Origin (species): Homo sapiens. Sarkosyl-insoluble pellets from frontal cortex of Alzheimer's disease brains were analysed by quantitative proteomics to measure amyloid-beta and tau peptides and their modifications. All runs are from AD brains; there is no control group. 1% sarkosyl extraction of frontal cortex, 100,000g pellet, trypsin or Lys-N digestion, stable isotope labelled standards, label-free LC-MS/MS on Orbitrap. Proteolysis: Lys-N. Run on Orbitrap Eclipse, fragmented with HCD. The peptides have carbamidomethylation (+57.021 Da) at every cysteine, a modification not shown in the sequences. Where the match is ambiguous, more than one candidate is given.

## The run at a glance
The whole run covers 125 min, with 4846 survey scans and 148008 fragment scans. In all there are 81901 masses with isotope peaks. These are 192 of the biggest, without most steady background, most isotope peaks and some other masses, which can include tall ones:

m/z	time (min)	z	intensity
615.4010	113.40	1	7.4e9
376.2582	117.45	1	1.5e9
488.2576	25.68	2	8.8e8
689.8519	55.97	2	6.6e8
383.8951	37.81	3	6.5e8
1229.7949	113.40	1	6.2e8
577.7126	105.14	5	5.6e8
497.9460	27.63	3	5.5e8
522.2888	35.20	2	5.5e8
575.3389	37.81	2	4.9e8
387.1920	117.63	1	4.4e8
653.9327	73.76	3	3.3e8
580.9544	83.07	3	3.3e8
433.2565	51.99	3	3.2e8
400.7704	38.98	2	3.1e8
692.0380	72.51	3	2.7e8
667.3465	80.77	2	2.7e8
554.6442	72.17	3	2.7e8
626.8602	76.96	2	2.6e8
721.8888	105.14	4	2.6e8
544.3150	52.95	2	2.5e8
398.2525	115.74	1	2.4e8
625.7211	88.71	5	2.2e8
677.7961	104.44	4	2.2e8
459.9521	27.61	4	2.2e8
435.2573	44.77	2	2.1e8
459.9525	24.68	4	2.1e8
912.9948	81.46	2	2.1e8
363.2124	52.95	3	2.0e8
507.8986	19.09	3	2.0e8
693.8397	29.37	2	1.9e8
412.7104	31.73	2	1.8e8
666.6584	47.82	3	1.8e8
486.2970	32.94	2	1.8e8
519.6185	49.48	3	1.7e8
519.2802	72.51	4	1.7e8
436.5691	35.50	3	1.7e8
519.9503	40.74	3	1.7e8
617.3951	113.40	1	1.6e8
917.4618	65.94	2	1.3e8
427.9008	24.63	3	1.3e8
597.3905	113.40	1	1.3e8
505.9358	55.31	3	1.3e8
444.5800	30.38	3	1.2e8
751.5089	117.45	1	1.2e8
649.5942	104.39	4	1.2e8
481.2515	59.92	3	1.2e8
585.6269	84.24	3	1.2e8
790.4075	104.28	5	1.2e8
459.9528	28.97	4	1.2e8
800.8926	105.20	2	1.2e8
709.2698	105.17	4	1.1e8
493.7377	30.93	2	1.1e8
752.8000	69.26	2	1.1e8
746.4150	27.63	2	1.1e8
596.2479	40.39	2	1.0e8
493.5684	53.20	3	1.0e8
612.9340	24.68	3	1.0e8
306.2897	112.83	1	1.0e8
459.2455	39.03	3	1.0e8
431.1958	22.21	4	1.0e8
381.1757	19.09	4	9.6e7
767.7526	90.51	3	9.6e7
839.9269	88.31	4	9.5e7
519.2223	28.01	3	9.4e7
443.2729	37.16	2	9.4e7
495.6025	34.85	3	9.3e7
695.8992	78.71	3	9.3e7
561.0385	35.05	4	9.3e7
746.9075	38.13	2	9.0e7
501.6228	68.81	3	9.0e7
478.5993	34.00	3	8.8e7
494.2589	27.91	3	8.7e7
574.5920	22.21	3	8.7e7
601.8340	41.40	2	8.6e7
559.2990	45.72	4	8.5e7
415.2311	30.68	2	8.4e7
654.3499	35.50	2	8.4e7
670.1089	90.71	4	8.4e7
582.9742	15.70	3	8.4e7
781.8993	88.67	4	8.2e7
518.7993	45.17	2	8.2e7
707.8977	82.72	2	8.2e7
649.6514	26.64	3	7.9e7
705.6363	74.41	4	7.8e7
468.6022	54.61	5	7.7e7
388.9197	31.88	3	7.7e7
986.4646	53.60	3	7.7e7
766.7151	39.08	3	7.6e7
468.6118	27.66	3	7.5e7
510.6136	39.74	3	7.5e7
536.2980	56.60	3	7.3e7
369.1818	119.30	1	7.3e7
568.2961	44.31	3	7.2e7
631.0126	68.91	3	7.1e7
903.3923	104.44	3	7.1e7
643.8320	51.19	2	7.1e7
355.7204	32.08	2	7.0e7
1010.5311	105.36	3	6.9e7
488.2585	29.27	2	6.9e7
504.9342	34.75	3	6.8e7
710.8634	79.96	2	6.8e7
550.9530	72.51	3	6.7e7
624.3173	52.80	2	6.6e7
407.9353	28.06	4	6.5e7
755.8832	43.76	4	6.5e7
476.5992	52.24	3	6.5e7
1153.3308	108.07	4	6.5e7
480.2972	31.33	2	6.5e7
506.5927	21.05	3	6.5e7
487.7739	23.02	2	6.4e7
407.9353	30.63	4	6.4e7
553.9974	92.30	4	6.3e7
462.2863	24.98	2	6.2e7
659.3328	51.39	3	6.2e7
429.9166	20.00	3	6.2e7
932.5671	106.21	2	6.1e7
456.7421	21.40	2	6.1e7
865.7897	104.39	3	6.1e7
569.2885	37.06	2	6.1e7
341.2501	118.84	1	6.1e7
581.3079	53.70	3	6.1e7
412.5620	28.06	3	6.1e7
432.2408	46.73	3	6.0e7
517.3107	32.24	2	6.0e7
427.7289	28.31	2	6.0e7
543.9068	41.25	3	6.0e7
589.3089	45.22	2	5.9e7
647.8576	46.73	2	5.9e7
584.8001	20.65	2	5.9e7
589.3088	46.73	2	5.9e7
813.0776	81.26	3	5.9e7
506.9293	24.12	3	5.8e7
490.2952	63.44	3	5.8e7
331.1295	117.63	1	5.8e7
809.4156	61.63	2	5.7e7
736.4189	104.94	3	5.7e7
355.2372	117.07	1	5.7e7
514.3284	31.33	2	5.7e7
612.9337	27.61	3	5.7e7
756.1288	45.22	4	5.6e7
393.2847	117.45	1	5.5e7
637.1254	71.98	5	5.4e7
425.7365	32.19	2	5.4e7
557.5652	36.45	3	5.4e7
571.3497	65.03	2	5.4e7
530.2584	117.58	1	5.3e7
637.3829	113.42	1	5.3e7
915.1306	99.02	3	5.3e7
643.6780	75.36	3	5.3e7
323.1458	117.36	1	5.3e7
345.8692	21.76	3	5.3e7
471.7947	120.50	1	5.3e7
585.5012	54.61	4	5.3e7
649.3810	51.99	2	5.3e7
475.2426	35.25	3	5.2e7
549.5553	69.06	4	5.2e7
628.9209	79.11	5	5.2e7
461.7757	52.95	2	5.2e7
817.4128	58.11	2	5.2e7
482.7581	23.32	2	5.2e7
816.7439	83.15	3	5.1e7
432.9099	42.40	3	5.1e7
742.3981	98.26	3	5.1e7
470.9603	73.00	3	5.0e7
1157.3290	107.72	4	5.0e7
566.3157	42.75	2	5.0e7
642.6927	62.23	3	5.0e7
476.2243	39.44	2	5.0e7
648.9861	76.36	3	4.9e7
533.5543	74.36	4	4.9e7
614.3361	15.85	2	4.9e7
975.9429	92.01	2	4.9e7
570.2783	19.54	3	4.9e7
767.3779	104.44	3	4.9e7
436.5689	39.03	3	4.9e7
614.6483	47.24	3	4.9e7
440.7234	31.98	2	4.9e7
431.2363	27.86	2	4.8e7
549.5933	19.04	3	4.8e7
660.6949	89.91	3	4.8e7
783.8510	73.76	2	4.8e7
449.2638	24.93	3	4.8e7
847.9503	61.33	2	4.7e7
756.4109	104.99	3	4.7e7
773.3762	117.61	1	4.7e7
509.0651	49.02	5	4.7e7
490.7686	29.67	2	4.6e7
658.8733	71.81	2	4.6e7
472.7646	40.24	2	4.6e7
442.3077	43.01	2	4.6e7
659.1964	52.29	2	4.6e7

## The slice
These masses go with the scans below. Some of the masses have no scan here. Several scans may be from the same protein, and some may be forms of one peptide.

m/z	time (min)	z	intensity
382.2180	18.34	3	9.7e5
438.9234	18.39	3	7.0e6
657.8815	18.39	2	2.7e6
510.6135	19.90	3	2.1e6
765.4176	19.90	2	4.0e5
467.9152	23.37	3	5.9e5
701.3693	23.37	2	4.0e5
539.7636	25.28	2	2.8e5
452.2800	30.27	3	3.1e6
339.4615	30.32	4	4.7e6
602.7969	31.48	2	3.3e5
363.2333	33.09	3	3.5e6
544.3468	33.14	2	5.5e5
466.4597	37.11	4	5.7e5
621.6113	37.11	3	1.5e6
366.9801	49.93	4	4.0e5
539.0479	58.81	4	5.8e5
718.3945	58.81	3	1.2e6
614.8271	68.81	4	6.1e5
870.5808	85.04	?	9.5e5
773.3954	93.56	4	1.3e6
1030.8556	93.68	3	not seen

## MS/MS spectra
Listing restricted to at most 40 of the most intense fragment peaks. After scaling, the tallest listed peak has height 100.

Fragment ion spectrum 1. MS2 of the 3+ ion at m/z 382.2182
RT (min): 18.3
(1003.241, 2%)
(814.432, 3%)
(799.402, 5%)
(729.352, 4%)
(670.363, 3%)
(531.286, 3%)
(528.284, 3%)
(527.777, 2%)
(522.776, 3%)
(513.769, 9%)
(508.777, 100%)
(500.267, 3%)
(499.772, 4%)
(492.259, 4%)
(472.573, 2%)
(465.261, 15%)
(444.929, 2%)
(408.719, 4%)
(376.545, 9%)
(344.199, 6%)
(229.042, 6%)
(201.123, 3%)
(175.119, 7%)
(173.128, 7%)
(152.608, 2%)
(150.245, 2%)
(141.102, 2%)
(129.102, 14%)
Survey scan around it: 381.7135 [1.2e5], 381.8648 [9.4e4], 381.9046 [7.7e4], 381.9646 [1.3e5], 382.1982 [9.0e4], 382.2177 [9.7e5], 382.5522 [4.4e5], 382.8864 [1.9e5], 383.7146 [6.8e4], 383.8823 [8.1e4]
What each peak is: 175.12 y(1); 344.20 y(5) 2+; 408.72 y(6) 2+; 465.26 y(7) 2+; 508.78 y(8) 2+; 670.36 y(5)-NH3; 799.40 y(6)-NH3; 499.77 y(8)-H2O 2+; 500.27 y(8)-NH3 2+; 376.55 precursor-NH3 3+; 173.13 int. SL-CO; 201.12 int. SL
Suggested sequence: KSLENERIR, probability 0.55; or KSLERENIR, probability 0.35
Different peptides fit this precursor.

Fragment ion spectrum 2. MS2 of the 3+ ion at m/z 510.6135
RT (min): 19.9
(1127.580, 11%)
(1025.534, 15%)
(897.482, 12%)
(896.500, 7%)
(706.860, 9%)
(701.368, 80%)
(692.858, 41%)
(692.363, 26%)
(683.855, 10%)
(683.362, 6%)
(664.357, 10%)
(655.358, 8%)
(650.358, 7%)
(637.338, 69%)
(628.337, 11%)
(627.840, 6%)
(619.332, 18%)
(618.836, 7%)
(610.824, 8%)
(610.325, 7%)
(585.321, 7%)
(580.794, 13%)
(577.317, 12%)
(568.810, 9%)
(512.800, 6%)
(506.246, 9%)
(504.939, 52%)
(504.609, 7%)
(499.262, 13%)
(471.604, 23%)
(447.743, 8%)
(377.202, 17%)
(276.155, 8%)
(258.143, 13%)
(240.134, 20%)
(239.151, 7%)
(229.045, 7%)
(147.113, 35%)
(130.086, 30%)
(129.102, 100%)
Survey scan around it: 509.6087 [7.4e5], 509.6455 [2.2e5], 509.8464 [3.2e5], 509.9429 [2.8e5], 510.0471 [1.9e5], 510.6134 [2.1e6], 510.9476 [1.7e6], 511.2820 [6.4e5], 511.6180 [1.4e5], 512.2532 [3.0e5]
What each peak is: 147.11 y(1); 276.16 y(2); 377.20 y(3); 506.25 y(4); 619.33 y(5); 580.79 y(9) 2+; 637.34 y(10) 2+; 701.37 y(11) 2+; 512.80 b(8) 2+; 577.32 b(9) 2+; 627.84 b(10) 2+; 692.36 b(11) 2+; 129.10 y(1)-H2O; 130.09 y(1)-NH3; 258.14 y(2)-H2O; 628.34 y(10)-H2O 2+; 692.86 y(11)-NH3 2+; 239.15 b(2)-H2O; 240.13 b(2)-NH3; 447.74 b(7)-NH3 2+; 568.81 b(9)-NH3 2+; 618.84 b(10)-H2O 2+; 683.36 b(11)-H2O 2+; 683.86 b(11)-NH3 2+; 504.61 precursor-H2O 3+; 504.94 precursor-NH3 3+
Suggested sequence: KQLERQQLETEK, probability 0.99
From: Ezrin (EZR, P15311)

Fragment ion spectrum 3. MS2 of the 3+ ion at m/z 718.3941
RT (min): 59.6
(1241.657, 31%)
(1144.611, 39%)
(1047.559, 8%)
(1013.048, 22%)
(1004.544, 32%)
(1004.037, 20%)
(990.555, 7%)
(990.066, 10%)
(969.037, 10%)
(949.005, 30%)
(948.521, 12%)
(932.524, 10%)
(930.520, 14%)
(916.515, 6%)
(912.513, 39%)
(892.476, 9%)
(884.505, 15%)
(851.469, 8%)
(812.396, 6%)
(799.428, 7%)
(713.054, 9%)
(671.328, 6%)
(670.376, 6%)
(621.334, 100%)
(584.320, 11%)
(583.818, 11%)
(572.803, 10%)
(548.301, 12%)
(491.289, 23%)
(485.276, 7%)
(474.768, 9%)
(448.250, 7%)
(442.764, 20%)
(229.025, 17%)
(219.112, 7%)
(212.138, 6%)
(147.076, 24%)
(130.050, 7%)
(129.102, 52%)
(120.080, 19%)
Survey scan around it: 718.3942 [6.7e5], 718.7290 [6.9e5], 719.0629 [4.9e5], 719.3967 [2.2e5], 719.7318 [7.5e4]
What each peak is: 147.08 y(2); 932.52 y(8); 1047.56 y(9); 1144.61 y(10); 572.80 y(10) 2+; 1241.66 y(11); 621.33 y(11) 2+; 892.48 y(16) 2+; 1013.05 y(18) 2+; 485.28 b(4); 799.43 b(7); 912.51 b(8); 930.52 b(16) 2+; 1004.04 b(17) 2+; 1004.54 y(18)-NH3 2+; 448.25 b(8)-NH3 2+; 219.11 int. FA; 120.08 Imm-F
Suggested sequence: KIQDKEGIPPDQQRLIFAG, probability 0.99
From: Ubiquitin-ribosomal protein eS31 fusion protein (RPS27A, P62979) (or a close relative)

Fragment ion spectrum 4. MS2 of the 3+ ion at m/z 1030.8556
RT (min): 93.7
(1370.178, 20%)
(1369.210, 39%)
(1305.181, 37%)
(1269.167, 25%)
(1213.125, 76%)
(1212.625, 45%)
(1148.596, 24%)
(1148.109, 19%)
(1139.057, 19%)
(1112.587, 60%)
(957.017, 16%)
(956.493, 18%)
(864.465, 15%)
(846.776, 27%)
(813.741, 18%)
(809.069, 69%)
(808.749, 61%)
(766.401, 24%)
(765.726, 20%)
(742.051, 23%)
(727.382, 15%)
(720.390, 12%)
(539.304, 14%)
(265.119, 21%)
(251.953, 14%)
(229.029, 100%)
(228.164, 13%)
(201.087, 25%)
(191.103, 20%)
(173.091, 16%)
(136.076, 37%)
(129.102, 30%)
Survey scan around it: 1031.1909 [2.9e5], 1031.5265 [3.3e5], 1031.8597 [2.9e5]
What each peak is: 191.10 y(2); 956.49 b(16) 2+; 1112.59 b(19) 2+; 1148.11 b(20) 2+; 1212.63 b(21) 2+; 1269.17 b(22) 2+; 1369.21 b(24) 2+; 173.09 y(2)-H2O; 136.08 Imm-Y; 1213.13 b(21) 2+ iso1
Suggested sequence: KEELERQAVDQIKSQEQLAAELAEYTA, probability 0.90
From: Ezrin (EZR, P15311)

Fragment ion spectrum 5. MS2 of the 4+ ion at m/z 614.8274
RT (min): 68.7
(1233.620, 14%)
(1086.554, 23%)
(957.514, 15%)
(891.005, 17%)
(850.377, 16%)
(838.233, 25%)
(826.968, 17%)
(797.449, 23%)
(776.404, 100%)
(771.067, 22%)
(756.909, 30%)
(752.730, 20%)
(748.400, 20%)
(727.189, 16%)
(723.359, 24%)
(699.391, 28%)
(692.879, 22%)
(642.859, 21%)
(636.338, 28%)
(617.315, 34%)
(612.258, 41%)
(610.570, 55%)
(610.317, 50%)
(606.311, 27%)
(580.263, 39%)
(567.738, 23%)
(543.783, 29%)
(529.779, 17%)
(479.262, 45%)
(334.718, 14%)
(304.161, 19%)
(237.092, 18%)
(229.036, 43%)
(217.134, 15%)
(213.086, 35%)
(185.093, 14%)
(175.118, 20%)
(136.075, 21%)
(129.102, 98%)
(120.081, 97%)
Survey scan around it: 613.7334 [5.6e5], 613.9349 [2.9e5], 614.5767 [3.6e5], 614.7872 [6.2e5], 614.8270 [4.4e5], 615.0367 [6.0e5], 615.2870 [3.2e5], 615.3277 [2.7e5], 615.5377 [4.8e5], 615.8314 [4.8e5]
What each peak is: 175.12 y(1); 304.16 y(2); 636.34 y(10) 2+; 692.88 y(11) 2+; 756.91 y(12) 2+; 752.73 y(18) 3+; 776.40 y(19) 3+; 826.97 b(14) 2+; 748.40 y(12)-NH3 2+; 610.32 precursor-NH3 4+; 610.57 precursor-NH3 4+ iso1
Suggested sequence: KAERELSEQIQRALQLEEER isolated at M+1, probability 0.90
From: Ezrin (EZR, P15311)

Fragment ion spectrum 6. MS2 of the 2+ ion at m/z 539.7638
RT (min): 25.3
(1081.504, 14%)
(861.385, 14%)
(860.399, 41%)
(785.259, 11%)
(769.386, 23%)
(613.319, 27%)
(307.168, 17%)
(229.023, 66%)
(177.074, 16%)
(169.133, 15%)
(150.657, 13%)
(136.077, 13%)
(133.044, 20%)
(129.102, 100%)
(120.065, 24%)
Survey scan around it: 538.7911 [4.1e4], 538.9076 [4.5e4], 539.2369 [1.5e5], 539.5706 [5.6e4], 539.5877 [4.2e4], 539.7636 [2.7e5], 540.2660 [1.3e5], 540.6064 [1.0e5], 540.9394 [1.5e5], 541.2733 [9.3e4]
What each peak is: 120.07 y(1); 613.32 b(5); 307.17 b(5) 2+; 860.40 b(7); 133.04 Imm-C(cam)
Suggested sequence: KQQLDSCVT, probability 0.90
From: Protein FAM136A (FAM136A, Q96C01)

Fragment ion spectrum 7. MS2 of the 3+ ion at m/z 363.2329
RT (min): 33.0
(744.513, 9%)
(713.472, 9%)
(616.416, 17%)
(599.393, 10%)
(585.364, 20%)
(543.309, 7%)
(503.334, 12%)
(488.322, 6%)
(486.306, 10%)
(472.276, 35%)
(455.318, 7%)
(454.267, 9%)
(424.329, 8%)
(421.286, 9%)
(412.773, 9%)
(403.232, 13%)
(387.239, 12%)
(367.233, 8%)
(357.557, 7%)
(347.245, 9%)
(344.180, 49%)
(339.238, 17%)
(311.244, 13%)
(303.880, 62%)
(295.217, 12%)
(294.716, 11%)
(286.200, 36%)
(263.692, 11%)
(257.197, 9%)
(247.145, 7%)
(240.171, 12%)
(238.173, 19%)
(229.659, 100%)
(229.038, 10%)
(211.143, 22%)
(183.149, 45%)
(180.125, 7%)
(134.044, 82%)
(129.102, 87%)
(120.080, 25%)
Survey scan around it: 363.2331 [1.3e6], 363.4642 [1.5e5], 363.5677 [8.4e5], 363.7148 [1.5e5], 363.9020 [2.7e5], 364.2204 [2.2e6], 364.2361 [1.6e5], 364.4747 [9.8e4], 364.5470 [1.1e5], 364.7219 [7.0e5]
What each peak is: 134.04 y(1); 344.18 y(3); 472.28 y(4); 585.36 y(5); 257.20 b(2); 129.10 b(2) 2+; 503.33 b(4); 616.42 b(5); 744.51 b(6); 421.29 b(7) 2+; 454.27 y(4)-H2O; 240.17 b(2)-NH3; 387.24 b(3)-NH3; 486.31 b(4)-NH3; 599.39 b(5)-NH3; 412.77 b(7)-NH3 2+; 357.56 precursor-NH3 3+; 183.15 int. PI-CO; 211.14 int. PI; 247.15 int. FV; 339.24 int. IKP; 488.32 int. KFVI; 120.08 Imm-F
Suggested sequence: KKFVIKPID, probability 0.99
From: Ezrin (EZR, P15311) (or a close relative)

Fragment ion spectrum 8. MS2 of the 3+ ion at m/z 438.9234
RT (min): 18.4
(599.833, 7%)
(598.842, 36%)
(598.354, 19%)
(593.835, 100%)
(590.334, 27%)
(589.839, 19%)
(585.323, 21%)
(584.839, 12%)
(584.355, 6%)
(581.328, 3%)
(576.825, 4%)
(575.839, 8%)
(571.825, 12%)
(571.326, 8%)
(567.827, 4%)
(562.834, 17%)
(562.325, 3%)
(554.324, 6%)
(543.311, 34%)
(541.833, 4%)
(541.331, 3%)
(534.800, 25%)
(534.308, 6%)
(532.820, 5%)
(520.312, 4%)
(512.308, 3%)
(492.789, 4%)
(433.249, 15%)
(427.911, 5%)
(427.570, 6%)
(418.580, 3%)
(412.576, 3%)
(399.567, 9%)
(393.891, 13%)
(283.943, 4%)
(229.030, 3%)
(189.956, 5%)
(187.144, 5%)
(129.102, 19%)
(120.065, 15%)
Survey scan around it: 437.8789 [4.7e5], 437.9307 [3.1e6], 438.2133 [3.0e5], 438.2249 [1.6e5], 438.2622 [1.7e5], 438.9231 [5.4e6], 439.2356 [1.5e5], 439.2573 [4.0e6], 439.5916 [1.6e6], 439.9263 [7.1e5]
What each peak is: 120.07 y(1); 543.31 y(9) 2+; 593.84 y(10) 2+; 541.33 b(9) 2+; 598.35 b(10) 2+; 534.31 y(9)-H2O 2+; 534.80 y(9)-NH3 2+; 585.32 y(10)-NH3 2+; 532.82 b(9)-NH3 2+; 589.84 b(10)-NH3 2+; 433.25 precursor-NH3 3+; 541.83 b(9) 2+ iso1
Suggested sequence: KTLRQIRQGNT, probability 0.90
From: Ezrin (EZR, P15311) (or a close relative)

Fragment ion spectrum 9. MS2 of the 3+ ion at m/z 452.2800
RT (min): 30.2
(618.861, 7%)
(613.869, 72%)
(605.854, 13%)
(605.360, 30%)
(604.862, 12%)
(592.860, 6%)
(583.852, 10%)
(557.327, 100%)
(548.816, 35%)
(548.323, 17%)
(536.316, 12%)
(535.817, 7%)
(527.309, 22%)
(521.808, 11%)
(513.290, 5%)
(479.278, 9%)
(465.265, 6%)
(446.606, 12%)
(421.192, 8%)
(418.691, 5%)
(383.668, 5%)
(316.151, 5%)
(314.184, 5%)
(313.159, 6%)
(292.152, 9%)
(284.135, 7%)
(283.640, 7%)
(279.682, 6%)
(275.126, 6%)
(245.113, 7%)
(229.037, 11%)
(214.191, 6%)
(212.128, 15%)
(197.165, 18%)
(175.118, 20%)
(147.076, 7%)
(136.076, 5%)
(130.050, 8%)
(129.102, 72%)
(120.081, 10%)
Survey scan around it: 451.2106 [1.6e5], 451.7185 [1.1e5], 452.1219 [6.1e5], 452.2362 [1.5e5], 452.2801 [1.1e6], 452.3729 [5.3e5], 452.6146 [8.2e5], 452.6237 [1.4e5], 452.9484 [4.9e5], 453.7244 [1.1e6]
What each peak is: 175.12 y(1); 279.68 y(4) 2+; 465.27 y(7) 2+; 521.81 y(8) 2+; 557.33 y(9) 2+; 613.87 y(10) 2+; 513.29 y(8)-NH3 2+; 548.32 y(9)-H2O 2+; 548.82 y(9)-NH3 2+; 604.86 y(10)-H2O 2+; 605.36 y(10)-NH3 2+; 214.19 a(2); 446.61 precursor-NH3 3+
Suggested sequence: KIALLEEARRR, probability 0.99
From: Ezrin (EZR, P15311)

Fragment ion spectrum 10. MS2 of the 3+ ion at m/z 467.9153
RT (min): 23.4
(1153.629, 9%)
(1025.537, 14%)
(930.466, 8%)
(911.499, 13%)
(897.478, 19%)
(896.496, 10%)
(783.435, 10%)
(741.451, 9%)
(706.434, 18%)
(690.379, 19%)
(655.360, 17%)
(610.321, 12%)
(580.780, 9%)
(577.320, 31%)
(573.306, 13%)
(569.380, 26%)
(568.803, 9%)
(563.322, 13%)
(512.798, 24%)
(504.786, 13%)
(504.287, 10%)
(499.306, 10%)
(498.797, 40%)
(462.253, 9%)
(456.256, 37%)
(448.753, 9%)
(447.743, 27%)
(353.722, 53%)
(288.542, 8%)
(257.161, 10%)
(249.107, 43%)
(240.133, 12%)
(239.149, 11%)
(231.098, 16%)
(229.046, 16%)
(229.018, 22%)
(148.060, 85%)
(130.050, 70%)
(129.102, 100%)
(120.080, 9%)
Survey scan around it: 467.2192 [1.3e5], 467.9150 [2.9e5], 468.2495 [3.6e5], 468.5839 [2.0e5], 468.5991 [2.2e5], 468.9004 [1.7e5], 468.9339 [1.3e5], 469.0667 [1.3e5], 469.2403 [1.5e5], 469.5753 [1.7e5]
Against scan 2, this peptide measures about 128.09 Da lighter. The peaks in common include that scan's b(8) 2+ and b(9) 2+. Moved by the same mass: scan 2's y(2) to 148.06 (y(1) here), y(3) to 249.11 (y(2) here).
What each peak is: 148.06 y(1); 249.11 y(2); 257.16 b(2); 911.50 b(7); 456.26 b(7) 2+; 512.80 b(8) 2+; 1153.63 b(9); 577.32 b(9) 2+; 130.05 y(1)-H2O; 231.10 y(2)-H2O; 239.15 b(2)-H2O; 240.13 b(2)-NH3; 120.08 b(2)-H2O 2+; 447.74 b(7)-NH3 2+; 504.29 b(8)-NH3 2+; 568.80 b(9)-NH3 2+
Suggested sequence: KQLERQQLETE, probability 0.99
From: Ezrin (EZR, P15311)

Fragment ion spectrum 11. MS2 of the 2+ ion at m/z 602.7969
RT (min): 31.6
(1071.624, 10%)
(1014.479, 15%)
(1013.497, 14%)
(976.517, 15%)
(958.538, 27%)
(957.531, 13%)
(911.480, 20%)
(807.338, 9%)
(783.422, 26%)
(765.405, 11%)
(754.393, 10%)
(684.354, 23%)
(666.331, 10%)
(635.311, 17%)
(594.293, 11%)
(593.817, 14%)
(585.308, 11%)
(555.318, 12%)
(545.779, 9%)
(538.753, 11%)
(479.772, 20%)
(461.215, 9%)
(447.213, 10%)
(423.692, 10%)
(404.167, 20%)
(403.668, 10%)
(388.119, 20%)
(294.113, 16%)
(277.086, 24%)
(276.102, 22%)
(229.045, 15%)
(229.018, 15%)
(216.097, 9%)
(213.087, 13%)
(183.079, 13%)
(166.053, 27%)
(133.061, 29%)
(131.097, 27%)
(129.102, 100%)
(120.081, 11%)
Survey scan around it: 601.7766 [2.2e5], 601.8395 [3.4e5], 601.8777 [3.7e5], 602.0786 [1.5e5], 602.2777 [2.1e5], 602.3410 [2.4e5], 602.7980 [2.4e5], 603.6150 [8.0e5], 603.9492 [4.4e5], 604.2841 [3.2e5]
What each peak is: 166.05 y(1); 294.11 y(2); 555.32 b(5); 684.35 b(6); 783.42 b(7); 911.48 b(8); 276.10 y(2)-H2O; 277.09 y(2)-NH3; 765.41 b(7)-H2O; 594.29 precursor-NH3 2+
Suggested sequence: KPDTIEVQQM(+15.99), probability 0.99
From: Ezrin (EZR, P15311) (or a close relative)

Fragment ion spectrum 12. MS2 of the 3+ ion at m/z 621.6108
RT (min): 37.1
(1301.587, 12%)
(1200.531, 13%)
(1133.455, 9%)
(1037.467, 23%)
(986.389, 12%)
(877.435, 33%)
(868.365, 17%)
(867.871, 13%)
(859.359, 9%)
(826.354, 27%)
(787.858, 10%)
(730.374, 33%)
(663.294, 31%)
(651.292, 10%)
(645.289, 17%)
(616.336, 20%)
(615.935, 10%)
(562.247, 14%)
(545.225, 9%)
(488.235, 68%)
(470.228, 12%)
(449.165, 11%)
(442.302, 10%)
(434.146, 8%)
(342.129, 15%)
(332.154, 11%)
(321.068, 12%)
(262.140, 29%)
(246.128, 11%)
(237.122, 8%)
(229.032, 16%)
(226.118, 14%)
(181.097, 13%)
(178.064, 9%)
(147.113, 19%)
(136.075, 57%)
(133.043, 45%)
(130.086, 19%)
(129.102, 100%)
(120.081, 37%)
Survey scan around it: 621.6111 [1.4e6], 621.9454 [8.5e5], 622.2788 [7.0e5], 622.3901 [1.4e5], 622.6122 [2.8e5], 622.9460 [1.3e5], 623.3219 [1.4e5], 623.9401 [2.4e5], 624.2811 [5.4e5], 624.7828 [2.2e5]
What each peak is: 147.11 y(1); 262.14 y(2); 488.24 y(4); 616.34 y(5); 730.37 y(6); 877.44 y(7); 1037.47 y(8); 1200.53 y(9); 1301.59 y(10); 651.29 y(10) 2+; 787.86 y(12) 2+; 867.87 y(13) 2+; 449.17 b(3); 562.25 b(4); 663.29 b(5); 332.15 b(5) 2+; 826.35 b(6); 986.39 b(7); 1133.46 b(8); 129.10 y(1)-H2O; 130.09 y(1)-NH3; 470.23 y(4)-H2O; 859.36 y(13)-NH3 2+; 545.23 b(4)-NH3; 645.29 b(5)-H2O; 615.94 precursor-NH3 3+; 321.07 int. CC; 342.13 int. PED; 120.08 Imm-F; 133.04 Imm-C(cam); 136.08 Imm-Y; 868.37 y(13) 2+ iso1
Suggested sequence: KCCLTYCFNKPEDK, probability 0.99
From: Ubiquitin-ribosomal protein eS31 fusion protein (RPS27A, P62979)

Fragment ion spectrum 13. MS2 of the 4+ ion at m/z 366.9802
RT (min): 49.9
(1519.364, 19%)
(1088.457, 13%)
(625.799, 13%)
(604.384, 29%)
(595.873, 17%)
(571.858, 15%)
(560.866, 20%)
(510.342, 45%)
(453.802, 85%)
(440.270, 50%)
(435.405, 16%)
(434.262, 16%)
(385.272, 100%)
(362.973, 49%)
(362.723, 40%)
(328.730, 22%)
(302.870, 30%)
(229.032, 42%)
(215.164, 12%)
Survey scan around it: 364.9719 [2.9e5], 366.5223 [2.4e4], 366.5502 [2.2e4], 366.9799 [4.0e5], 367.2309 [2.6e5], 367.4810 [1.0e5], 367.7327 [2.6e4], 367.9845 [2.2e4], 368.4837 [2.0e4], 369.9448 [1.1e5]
What each peak is: 328.73 y(5) 2+; 385.27 y(6) 2+; 453.80 y(7) 2+; 302.87 y(7) 3+; 510.34 y(8) 2+; 560.87 y(9) 2+; 604.38 y(10) 2+; 595.87 y(10)-NH3 2+; 362.72 precursor-NH3 4+; 362.97 precursor-NH3 4+ iso1
Suggested sequence: KESTLHLVLRLR, probability 0.99
From: Ubiquitin-ribosomal protein eS31 fusion protein (RPS27A, P62979) (or a close relative)

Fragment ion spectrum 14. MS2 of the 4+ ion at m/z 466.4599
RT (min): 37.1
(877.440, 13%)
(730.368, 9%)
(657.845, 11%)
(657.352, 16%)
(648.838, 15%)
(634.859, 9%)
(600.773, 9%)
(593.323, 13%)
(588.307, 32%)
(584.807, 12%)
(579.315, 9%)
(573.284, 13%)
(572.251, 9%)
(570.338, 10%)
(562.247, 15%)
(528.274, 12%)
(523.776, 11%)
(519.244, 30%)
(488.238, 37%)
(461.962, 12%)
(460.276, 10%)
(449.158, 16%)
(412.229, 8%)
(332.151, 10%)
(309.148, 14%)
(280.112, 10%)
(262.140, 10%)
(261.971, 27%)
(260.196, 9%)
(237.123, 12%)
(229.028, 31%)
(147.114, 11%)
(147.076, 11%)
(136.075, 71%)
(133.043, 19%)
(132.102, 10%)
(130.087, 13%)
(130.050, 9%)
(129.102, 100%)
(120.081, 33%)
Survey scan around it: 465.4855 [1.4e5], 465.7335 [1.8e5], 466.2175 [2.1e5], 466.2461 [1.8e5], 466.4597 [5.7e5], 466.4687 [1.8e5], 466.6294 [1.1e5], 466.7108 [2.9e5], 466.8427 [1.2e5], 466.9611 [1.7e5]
The same neutral mass as scan 12, at another charge and at about the same time. The peaks in common include that scan's b(3), b(4), b(5) 2+, y(1), y(2), y(4), y(6) and y(7).
What each peak is: 147.11 y(1); 262.14 y(2); 488.24 y(4); 730.37 y(6); 877.44 y(7); 519.24 y(8) 2+; 600.77 y(9) 2+; 449.16 b(3); 562.25 b(4); 332.15 b(5) 2+; 129.10 y(1)-H2O; 130.09 y(1)-NH3; 461.96 precursor-H2O 4+; 120.08 Imm-F; 133.04 Imm-C(cam); 136.08 Imm-Y
Suggested sequence: KCCLTYCFNKPEDK, probability 0.99
From: Ubiquitin-ribosomal protein eS31 fusion protein (RPS27A, P62979)

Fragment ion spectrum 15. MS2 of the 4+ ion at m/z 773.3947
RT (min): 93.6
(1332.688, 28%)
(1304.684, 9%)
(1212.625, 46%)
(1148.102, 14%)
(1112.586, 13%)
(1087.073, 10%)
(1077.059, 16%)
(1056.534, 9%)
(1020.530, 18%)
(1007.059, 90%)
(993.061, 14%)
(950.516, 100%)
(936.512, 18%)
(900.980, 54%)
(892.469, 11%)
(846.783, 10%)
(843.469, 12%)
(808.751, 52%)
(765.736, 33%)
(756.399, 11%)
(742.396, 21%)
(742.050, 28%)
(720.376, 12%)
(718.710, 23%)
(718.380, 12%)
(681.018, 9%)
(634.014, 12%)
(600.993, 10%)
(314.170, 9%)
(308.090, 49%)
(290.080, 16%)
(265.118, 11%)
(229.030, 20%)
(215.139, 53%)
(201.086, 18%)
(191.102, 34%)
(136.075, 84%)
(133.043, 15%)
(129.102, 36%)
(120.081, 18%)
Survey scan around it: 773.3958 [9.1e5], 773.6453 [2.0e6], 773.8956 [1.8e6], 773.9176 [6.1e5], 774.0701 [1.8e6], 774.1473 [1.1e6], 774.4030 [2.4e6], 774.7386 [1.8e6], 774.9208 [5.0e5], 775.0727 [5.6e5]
Same neutral mass as scan 4, at another charge and at about the same time. Shared peaks include that scan's b(19) 2+, b(20) 2+, b(21) 2+ and y(2).
What each peak is: 191.10 y(2); 720.38 b(12) 2+; 1020.53 b(17) 2+; 1077.06 b(18) 2+; 718.38 b(18) 3+; 1112.59 b(19) 2+; 742.05 b(19) 3+; 1148.10 b(20) 2+; 765.74 b(20) 3+; 1212.63 b(21) 2+; 808.75 b(21) 3+; 1304.68 b(23) 2+; 314.17 int. AEL; 136.08 Imm-Y; 718.71 b(18) 3+ iso1
Suggested sequence: KEELERQAVDQIKSQEQLAAELAEYTA, probability 0.90
From: Ezrin (EZR, P15311)

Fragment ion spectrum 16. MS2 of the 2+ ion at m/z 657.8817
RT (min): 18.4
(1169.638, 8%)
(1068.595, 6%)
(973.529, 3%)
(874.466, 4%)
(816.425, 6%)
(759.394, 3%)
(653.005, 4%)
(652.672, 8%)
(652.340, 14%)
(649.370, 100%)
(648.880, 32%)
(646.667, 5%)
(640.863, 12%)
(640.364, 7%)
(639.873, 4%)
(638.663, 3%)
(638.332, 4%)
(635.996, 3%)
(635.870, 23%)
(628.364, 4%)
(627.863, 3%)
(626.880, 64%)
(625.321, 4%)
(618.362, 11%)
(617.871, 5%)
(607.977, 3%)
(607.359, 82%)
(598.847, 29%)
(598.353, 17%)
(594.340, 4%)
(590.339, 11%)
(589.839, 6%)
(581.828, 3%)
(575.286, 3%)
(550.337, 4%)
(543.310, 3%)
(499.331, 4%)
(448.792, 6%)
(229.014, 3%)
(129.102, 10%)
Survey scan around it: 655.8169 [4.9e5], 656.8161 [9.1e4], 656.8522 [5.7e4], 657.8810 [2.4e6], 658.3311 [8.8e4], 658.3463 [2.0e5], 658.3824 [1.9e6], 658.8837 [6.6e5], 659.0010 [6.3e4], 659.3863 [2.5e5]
What each peak is: none
Suggested sequence: none found

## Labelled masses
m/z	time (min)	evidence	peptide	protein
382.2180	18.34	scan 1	KSLENERIR (uncertain)	-
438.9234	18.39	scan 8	KTLRQIRQGNT	EZR (or a close relative)
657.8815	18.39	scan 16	unknown	-
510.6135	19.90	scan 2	KQLERQQLETEK	EZR
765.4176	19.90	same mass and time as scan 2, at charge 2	KQLERQQLETEK	EZR
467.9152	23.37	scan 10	KQLERQQLETE	EZR
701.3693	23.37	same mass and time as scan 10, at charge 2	KQLERQQLETE	EZR
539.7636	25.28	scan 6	KQQLDSCVT	FAM136A
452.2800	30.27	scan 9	KIALLEEARRR	EZR
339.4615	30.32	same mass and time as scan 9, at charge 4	KIALLEEARRR	EZR
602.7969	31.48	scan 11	KPDTIEVQQM(+15.99)	EZR (or a close relative)
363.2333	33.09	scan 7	KKFVIKPID	EZR (or a close relative)
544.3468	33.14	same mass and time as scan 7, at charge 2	KKFVIKPID	EZR (or a close relative)
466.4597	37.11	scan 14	KCCLTYCFNKPEDK	RPS27A
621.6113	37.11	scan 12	KCCLTYCFNKPEDK	RPS27A
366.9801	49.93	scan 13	KESTLHLVLRLR	RPS27A (or a close relative)
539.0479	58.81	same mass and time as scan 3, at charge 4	KIQDKEGIPPDQQRLIFAG	RPS27A (or a close relative)
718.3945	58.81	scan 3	KIQDKEGIPPDQQRLIFAG	RPS27A (or a close relative)
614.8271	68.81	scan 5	KAERELSEQIQRALQLEEER isolated at M+1	EZR
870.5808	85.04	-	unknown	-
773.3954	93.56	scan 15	KEELERQAVDQIKSQEQLAAELAEYTA	EZR
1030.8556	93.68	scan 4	KEELERQAVDQIKSQEQLAAELAEYTA	EZR

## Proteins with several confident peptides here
- Scans 2, 4, 5, 7, 8, 9, 10, 11 and 15: 8 peptides of Ezrin (EZR, P15311). These scans cover residues 253-261, 296-305, 316-327, 360-379, 400-437 and 566-576 of its 586 residues. 3 of the peptides could also come from a close relative.
- Scans 3, 12, 13 and 14: 3 peptides of Ubiquitin-ribosomal protein eS31 fusion protein (RPS27A, P62979). These scans cover residues 29-47, 63-74 and 143-156 of its 156 residues. 2 of the peptides could also come from a close relative.